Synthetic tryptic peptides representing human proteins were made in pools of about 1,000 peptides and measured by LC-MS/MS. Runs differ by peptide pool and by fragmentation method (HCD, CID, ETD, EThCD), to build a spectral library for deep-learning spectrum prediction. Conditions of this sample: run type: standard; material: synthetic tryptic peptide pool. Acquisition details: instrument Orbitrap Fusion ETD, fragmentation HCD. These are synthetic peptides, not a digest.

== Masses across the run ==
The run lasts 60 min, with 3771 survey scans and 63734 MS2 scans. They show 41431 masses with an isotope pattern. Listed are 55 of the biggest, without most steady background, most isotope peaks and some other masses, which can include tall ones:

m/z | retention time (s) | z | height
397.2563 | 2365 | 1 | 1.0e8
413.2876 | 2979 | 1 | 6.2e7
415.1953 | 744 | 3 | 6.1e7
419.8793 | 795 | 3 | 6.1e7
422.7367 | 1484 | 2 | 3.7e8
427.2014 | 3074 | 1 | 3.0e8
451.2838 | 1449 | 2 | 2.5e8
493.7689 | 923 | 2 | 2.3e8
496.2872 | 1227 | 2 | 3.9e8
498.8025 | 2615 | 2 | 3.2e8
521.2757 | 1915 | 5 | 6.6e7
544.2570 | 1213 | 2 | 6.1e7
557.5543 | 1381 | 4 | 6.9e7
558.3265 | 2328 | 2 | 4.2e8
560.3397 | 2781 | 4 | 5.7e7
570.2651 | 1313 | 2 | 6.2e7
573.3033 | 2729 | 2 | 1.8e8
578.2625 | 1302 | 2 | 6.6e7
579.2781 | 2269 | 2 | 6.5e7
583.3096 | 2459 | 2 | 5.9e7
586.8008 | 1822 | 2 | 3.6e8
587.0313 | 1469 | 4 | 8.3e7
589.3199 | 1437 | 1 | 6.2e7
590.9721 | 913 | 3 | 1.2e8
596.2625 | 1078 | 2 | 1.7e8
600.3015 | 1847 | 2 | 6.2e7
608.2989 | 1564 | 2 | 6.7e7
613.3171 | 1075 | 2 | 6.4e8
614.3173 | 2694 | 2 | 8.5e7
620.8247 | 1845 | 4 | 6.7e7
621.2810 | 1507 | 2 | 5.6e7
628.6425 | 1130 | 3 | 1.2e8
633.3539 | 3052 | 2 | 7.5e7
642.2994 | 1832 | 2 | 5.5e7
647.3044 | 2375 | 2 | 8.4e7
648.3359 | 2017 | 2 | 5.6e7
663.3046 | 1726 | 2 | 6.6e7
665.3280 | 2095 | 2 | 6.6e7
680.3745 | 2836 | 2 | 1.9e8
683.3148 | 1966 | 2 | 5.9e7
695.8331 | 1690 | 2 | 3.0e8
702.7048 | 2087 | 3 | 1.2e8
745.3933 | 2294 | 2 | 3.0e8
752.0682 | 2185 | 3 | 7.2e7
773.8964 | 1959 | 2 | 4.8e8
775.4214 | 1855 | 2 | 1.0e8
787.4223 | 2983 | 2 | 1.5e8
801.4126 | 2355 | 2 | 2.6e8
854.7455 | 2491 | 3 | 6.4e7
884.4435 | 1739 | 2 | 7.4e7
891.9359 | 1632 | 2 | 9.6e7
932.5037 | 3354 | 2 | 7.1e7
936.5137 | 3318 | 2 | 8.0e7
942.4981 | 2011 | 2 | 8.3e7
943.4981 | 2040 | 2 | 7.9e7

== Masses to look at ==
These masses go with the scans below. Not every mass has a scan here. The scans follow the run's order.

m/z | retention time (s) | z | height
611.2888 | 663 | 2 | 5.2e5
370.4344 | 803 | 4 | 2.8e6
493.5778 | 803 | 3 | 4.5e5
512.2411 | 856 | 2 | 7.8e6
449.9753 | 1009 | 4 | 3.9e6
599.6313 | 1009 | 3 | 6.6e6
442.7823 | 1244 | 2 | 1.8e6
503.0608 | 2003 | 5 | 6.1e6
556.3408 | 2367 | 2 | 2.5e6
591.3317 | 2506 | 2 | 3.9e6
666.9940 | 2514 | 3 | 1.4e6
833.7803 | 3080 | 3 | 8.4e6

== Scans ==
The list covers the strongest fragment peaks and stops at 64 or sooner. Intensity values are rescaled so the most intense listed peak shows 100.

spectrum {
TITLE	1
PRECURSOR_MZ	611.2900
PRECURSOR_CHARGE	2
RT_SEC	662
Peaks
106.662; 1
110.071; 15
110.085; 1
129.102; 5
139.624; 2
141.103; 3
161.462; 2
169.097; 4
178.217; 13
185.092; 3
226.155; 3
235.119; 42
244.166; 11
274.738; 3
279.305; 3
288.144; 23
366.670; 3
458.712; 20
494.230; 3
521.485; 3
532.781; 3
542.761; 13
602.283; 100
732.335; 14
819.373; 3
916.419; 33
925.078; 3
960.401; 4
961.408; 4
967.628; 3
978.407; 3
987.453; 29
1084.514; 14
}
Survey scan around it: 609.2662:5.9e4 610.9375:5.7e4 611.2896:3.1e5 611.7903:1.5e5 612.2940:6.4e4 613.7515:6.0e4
Suggested sequence: HPAPSPGSC(cam)SPK [99%]
Interpreted peaks:
110.071  Imm-H
129.102  y1-H2O
141.103  internal PA-CO
169.097  internal PA
185.092  internal PS
226.155  y2-H2O
235.119  b2
244.166  y2
288.144  b3-H2O
366.670  y7²⁺
458.712  y9²⁺
494.230  y10²⁺
542.761  y11²⁺
602.283  precursor-H2O²⁺
732.335  y7
819.373  y8
916.419  y9
960.401  b10-H2O
961.408  b10-H2O iso1
978.407  b10
987.453  y10
1084.514  y11

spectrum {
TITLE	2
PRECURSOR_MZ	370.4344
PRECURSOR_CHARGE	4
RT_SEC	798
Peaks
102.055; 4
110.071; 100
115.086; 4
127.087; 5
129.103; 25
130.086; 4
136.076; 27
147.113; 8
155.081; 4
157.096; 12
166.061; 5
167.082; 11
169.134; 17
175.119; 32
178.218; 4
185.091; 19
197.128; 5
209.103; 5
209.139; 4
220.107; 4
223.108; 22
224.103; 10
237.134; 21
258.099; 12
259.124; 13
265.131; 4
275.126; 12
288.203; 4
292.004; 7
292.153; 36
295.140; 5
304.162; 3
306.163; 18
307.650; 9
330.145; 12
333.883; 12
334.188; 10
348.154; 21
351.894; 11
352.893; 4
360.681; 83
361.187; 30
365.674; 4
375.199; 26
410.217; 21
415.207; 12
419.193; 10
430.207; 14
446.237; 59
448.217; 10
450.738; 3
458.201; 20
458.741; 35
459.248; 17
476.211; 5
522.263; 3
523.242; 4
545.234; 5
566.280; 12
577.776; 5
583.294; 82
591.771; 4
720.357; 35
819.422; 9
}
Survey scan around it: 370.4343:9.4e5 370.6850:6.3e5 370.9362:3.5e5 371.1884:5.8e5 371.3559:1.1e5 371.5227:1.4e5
Suggested sequence: PSYAGSPVHHAAER [99%]
Interpreted peaks:
102.055  Imm-E
110.071  Imm-H
136.076  Imm-Y
157.096  a2
167.082  b2-H2O
169.134  internal PV-CO
175.119  y1
185.091  b2
197.128  internal PV
209.103  internal HA
209.139  internal VH-CO
237.134  internal VH
275.126  internal HH
292.153  y5²⁺
304.162  y2
306.163  y8³⁺
330.145  b3-H2O
334.188  internal PVH
348.154  b3
360.681  y6²⁺
361.187  y6²⁺ iso1
375.199  y3
410.217  y7²⁺
419.193  b4
446.237  y4
448.217  a5
458.201  b5-H2O
458.741  y8²⁺
459.248  y8²⁺ iso1
476.211  b5
545.234  b6-H2O
566.280  y11²⁺
583.294  y5
720.357  y6
819.422  y7

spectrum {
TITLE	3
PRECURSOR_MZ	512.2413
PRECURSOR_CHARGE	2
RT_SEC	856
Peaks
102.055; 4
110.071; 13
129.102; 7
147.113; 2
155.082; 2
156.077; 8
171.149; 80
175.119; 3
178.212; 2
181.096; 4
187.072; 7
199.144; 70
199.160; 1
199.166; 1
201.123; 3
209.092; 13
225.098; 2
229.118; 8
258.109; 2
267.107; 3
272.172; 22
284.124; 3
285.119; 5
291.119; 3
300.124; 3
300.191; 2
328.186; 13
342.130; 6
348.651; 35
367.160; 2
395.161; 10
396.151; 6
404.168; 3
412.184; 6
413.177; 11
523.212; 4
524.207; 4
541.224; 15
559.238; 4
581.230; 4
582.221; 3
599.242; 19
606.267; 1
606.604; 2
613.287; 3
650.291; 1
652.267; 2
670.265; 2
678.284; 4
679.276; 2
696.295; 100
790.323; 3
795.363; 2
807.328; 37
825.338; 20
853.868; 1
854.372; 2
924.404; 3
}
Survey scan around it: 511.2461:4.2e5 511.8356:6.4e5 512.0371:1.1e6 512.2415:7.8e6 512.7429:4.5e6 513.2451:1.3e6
Suggested sequence: VVEPGEQEH [99%]
Interpreted peaks:
102.055  Imm-E
110.071  Imm-H
155.082  internal PG
156.077  y1
171.149  a2
187.072  internal GE
199.144  b2
201.123  internal VE-CO
229.118  internal VE
258.109  internal EQ
267.107  y2-H2O
284.124  internal EPG
285.119  y2
291.119  y5-H2O²⁺
300.124  y5²⁺
300.191  a3
328.186  b3
348.651  y6²⁺
395.161  y3-H2O
396.151  y3-NH3
404.168  y7-H2O²⁺
412.184  internal PGEQ
413.177  y3
524.207  y4-H2O
541.224  internal PGEQE
581.230  y5-H2O
582.221  y5-NH3
599.242  y5
678.284  y6-H2O
679.276  y6-H2O iso1
696.295  y6
807.328  y7-H2O
825.338  y7
924.404  y8

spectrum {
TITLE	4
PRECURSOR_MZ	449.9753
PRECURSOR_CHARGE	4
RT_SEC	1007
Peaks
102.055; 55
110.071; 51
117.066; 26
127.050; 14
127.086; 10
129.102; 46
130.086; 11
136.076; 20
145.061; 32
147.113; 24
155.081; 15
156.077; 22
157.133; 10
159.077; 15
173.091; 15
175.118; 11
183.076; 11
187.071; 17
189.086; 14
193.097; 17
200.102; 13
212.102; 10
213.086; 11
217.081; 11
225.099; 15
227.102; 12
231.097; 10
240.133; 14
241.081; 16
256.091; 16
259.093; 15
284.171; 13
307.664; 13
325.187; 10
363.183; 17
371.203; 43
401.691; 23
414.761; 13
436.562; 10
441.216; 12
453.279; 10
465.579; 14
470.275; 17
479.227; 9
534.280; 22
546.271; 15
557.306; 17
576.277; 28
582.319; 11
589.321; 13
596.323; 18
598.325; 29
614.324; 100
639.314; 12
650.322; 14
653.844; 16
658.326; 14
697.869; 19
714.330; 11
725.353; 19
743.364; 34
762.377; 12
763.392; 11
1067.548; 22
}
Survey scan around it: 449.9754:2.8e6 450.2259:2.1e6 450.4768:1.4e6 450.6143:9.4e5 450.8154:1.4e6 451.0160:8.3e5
Suggested sequence: GSEEAQKPNLEGSVSHK [99%]
Interpreted peaks:
102.055  Imm-E
110.071  Imm-H
117.066  a2
127.050  b2-H2O
129.102  y1-H2O
130.086  y1-NH3
145.061  b2
147.113  y1
159.077  internal EG-CO
187.071  internal EG
189.086  internal SE-CO
200.102  internal AQ
212.102  internal PN
217.081  internal SE
225.099  internal SH
231.097  internal EE-CO
241.081  internal EE-H2O
256.091  b3-H2O
259.093  internal EE
284.171  y2
307.664  y6²⁺
325.187  internal PNL
363.183  y7-H2O²⁺
371.203  y3
453.279  internal KPNL
465.579  y13³⁺
470.275  y4
534.280  y10²⁺
557.306  y5
589.321  y11-H2O²⁺
596.323  y6-H2O
598.325  y11²⁺
614.324  y6
653.844  y12-NH3²⁺
697.869  y13²⁺
725.353  y7-H2O
743.364  y7
762.377  y14²⁺
1067.548  y10

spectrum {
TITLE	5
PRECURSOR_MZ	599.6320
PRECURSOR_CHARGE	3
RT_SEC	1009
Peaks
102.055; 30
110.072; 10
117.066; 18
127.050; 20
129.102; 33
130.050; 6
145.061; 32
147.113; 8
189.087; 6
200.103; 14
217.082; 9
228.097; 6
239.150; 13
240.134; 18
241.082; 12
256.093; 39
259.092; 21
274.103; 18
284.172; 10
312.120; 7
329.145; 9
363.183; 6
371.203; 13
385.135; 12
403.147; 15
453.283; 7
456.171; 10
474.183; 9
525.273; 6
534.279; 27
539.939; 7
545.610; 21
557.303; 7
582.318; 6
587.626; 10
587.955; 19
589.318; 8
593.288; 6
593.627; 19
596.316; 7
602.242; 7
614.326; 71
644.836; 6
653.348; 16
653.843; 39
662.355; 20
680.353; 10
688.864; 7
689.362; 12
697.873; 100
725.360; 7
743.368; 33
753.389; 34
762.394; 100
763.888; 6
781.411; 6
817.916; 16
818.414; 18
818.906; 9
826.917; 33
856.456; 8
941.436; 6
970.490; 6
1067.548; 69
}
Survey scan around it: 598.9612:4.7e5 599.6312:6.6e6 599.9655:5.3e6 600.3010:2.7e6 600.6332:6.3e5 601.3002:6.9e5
Same neutral mass as scan 4, in a different charge state and at about the same time. The peaks in common include that scan's y3, y5, y6, y7, y10, y10²⁺, y13²⁺ and y14²⁺.
Suggested sequence: GSEEAQKPNLEGSVSHK [99%]
Interpreted peaks:
102.055  Imm-E
110.072  Imm-H
117.066  a2
127.050  b2-H2O
129.102  y1-H2O
145.061  b2
147.113  y1
189.087  internal SE-CO
200.103  internal AQ
217.082  internal SE
241.082  internal EE-H2O
256.093  b3-H2O
259.092  internal EE
274.103  b3
284.172  y2
329.145  internal EAQ
363.183  y7-H2O²⁺
371.203  y3
385.135  b4-H2O
403.147  b4
453.283  internal KPNL
456.171  b5-H2O
474.183  b5
525.273  y10-H2O²⁺
534.279  y10²⁺
557.303  y5
589.318  y11-H2O²⁺
593.627  precursor-H2O³⁺
596.316  y6-H2O
602.242  b6
614.326  y6
653.348  y12-H2O²⁺
653.843  y12-NH3²⁺
662.355  y12²⁺
688.864  y13-H2O²⁺
689.362  y13-NH3²⁺
697.873  y13²⁺
725.360  y7-H2O
743.368  y7
753.389  y14-H2O²⁺
762.394  y14²⁺
817.916  y15-H2O²⁺
818.414  y15-H2O²⁺ iso1
818.906  y15-H2O²⁺ iso2
826.917  y15²⁺
856.456  y8
941.436  b9
970.490  y9
1067.548  y10

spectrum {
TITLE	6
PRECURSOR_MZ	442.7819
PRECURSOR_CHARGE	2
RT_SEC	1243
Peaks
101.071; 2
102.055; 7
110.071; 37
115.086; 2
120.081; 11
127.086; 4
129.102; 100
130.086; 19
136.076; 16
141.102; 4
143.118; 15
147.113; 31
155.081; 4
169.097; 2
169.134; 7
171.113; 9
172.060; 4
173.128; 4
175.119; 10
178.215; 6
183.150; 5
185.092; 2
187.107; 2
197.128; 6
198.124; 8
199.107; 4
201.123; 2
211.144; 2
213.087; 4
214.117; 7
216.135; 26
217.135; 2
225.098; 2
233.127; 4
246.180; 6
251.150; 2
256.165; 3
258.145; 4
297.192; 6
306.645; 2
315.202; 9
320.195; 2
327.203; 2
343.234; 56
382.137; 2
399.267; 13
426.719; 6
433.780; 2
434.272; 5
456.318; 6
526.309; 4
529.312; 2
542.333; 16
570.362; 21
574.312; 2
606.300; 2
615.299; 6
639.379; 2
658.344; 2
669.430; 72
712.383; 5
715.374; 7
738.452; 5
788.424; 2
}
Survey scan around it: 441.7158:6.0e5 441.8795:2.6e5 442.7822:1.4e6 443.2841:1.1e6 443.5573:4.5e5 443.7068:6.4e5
Suggested sequence: SKVNIPVK [99%]
Interpreted peaks:
129.102  y1-H2O
130.086  y1-NH3
147.113  y1
169.134  internal PV-CO
183.150  internal IP-CO
197.128  internal PV
198.124  b2-H2O
199.107  b2-NH3
211.144  internal IP
214.117  internal VN
216.135  b2
217.135  b2 iso1
246.180  y2
297.192  b3-H2O
315.202  b3
320.195  b6²⁺
327.203  internal VNI
343.234  y3
399.267  y7²⁺
433.780  precursor-H2O²⁺
434.272  precursor-NH3²⁺
456.318  y4
542.333  b5
570.362  y5
639.379  b6
669.430  y6
738.452  b7

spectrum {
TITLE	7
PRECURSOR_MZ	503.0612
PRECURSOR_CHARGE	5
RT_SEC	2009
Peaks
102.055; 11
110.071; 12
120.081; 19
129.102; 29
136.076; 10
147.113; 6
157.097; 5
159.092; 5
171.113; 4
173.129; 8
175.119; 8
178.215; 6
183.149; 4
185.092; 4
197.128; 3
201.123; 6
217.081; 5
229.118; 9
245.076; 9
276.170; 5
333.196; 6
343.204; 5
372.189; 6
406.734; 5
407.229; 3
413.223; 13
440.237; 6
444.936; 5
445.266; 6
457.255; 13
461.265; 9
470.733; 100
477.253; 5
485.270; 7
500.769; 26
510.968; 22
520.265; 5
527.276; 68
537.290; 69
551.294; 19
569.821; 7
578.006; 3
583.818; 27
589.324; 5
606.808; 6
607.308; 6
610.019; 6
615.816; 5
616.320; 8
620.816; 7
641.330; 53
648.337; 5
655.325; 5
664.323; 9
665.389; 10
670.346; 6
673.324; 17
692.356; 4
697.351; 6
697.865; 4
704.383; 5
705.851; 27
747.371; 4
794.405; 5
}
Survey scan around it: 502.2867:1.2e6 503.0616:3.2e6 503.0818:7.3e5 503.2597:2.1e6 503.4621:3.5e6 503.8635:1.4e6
Suggested sequence: DRPRSVNDLLDETSTFKPGHAR [99%]
Interpreted peaks:
102.055  Imm-E
110.071  Imm-H
120.081  Imm-F
175.119  y1
201.123  internal DL-CO
217.081  internal DE-CO
229.118  internal DL
245.076  internal DE
276.170  internal FK
333.196  y6²⁺
343.204  internal RSV
406.734  y7²⁺
407.229  y7²⁺ iso1
413.223  b7²⁺
440.237  y4
457.255  y8²⁺
470.733  b8²⁺
500.769  y9²⁺
520.265  y5-NH3
527.276  b9²⁺
537.290  y5
551.294  y10²⁺
583.818  b10²⁺
606.808  y11-H2O²⁺
607.308  y11-NH3²⁺
615.816  y11²⁺
616.320  y11²⁺ iso1
641.330  b11²⁺
664.323  y12-H2O²⁺
665.389  y6
673.324  y12²⁺
705.851  b12²⁺

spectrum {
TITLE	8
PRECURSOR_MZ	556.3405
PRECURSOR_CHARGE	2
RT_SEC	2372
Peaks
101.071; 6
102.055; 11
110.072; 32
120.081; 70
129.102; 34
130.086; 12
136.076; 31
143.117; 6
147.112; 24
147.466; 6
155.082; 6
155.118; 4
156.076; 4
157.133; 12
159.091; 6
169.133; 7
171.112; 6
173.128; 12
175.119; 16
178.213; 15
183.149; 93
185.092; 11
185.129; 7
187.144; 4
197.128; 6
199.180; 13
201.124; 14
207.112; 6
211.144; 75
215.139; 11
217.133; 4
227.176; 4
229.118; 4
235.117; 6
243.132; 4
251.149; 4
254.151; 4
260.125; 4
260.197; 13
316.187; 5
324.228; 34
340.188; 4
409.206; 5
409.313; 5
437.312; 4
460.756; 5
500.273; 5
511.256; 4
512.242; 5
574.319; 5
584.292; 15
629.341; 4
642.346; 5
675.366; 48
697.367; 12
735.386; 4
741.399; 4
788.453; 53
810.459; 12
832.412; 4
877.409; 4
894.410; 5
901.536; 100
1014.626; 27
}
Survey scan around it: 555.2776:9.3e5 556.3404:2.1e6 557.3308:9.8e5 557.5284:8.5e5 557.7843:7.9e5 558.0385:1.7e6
Suggested sequence: PLLLTNAELK [99%]
Interpreted peaks:
102.055  Imm-E
129.102  y1-H2O
130.086  y1-NH3
147.112  y1
183.149  a2
187.144  internal LT-CO
197.128  internal LT-H2O
199.180  internal LL-CO
211.144  b2
215.139  internal LT
227.176  internal LL
243.132  internal EL
260.197  y2
324.228  b3
409.313  a4
437.312  b4
574.319  y5
675.366  y6
788.453  y7
901.536  y8
1014.626  y9

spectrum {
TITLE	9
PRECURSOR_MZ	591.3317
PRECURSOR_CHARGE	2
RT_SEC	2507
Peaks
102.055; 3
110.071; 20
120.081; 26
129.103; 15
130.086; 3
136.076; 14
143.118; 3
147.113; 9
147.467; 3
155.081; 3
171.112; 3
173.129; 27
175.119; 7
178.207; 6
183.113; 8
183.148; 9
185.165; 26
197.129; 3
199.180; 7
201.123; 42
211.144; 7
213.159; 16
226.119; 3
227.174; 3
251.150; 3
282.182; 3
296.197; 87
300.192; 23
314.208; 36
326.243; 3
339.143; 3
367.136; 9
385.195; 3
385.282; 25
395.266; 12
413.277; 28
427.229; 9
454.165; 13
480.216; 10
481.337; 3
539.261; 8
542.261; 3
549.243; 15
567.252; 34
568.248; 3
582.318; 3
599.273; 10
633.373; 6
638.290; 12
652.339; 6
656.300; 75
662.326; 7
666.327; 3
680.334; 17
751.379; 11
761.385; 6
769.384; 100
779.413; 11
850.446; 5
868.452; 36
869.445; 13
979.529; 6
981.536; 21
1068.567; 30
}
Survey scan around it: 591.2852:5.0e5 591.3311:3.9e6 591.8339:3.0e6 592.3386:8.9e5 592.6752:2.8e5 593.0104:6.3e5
Suggested sequence: ISLVLGGDHSLA [99%]
Interpreted peaks:
110.071  Imm-H
143.118  internal LG-CO
171.112  internal LG
173.129  a2
183.113  b2-H2O
185.165  internal LV-CO
201.123  b2
213.159  internal LV
282.182  internal SLV-H2O
296.197  b3-H2O
300.192  internal SLV
314.208  b3
326.243  internal LVL
367.136  internal GGDH
385.195  y8²⁺
385.282  a4
395.266  b4-H2O
413.277  b4
427.229  y4
542.261  y5
582.318  precursor-H2O²⁺
599.273  y6
638.290  y7-H2O
656.300  y7
751.379  y8-H2O
769.384  y8
850.446  y9-H2O
868.452  y9
869.445  y9 iso1
979.529  b10
981.536  y10
1068.567  y11

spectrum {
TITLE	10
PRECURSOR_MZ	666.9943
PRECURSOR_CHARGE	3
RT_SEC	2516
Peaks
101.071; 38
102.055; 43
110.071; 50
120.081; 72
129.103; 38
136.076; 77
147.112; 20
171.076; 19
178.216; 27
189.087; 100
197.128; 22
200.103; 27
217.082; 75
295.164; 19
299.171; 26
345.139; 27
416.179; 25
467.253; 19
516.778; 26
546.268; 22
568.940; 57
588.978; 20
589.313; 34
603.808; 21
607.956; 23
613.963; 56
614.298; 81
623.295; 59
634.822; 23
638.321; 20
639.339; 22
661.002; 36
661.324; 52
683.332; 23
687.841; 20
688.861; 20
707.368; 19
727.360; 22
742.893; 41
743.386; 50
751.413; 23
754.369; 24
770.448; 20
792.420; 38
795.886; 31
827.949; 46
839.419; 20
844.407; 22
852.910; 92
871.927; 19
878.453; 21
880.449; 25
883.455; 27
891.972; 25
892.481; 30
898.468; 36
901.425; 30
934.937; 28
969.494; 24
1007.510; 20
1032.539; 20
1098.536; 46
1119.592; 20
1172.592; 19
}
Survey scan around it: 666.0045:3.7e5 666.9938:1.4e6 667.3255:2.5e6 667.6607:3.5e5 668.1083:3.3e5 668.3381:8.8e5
Suggested sequence: EQLRELEAEFAHHNYL [50%] or EQIRELEAEFAHHNYL [50%]
Interpreted peaks (best match):
101.071  Imm-Q
102.055  a1
110.071  Imm-H
120.081  Imm-F
136.076  Imm-Y
295.164  y2
546.268  y4
614.298  b10-H2O²⁺
623.295  b10²⁺
638.321  b5-H2O
661.002  precursor-H2O³⁺
661.324  precursor-NH3³⁺
683.332  y5
727.360  b12²⁺
751.413  b6-H2O
754.369  y6
795.886  b13²⁺
844.407  b14-NH3²⁺
852.910  b14²⁺
880.449  b7-H2O
898.468  b7
901.425  y7
969.494  b8
1098.536  b9

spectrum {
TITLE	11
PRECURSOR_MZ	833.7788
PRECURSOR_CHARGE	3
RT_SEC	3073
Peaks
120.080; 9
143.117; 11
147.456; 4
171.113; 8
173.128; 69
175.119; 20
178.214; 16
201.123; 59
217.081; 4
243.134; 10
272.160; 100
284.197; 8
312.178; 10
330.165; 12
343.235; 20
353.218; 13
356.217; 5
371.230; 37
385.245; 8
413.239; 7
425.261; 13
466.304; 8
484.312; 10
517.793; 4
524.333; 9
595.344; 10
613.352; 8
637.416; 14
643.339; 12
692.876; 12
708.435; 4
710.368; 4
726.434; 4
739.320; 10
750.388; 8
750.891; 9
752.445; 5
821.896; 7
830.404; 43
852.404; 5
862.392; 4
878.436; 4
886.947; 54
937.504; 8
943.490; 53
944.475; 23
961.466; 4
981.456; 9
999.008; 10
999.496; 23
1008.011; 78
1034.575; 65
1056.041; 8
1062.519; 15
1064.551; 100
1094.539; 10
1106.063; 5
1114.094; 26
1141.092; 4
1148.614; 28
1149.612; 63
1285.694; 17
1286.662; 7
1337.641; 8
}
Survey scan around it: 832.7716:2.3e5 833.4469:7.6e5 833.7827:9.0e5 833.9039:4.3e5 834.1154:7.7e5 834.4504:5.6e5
Suggested sequence: SIAVLELIC(cam)DVHNPGQDLVIHR with an M+1 precursor [90%]
Interpreted peaks:
143.117  internal AV-CO
171.113  internal AV
173.128  a2
175.119  y1
201.123  b2
243.134  internal LE
272.160  b3
284.197  internal IAV
312.178  y2
343.235  a4
353.218  b4-H2O
356.217  internal LEL
371.230  b4
413.239  internal AVLE
425.261  y3
466.304  b5-H2O
484.312  b5
517.793  y9²⁺
524.333  y4
595.344  b6-H2O
613.352  b6
637.416  y5
643.339  y11²⁺
692.876  y12²⁺
708.435  b7-H2O
726.434  b7
750.388  y13²⁺
750.891  y13²⁺ iso1
752.445  y6
821.896  y14-NH3²⁺
830.404  y14²⁺
878.436  y15-NH3²⁺
886.947  y15²⁺
943.490  y16²⁺
999.008  y17-H2O²⁺
999.496  y17-NH3²⁺
1008.011  y17²⁺
1034.575  y9
1056.041  y18-NH3²⁺
1064.551  y18²⁺
1114.094  y19²⁺
1141.092  y20-NH3²⁺
1148.614  y10
1149.612  y20²⁺
1285.694  y11

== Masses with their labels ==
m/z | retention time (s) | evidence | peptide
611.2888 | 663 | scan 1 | HPAPSPGSC(cam)SPK
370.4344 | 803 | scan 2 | PSYAGSPVHHAAER
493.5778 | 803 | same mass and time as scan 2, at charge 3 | PSYAGSPVHHAAER
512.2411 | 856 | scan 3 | VVEPGEQEH
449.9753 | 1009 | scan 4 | GSEEAQKPNLEGSVSHK
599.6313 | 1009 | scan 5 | GSEEAQKPNLEGSVSHK
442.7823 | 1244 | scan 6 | SKVNIPVK
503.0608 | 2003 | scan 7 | DRPRSVNDLLDETSTFKPGHAR
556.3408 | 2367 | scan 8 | PLLLTNAELK
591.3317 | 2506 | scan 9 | ISLVLGGDHSLA
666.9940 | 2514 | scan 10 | EQLRELEAEFAHHNYL (I or L uncertain)
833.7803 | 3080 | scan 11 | SIAVLELIC(cam)DVHNPGQDLVIHR with an M+1 precursor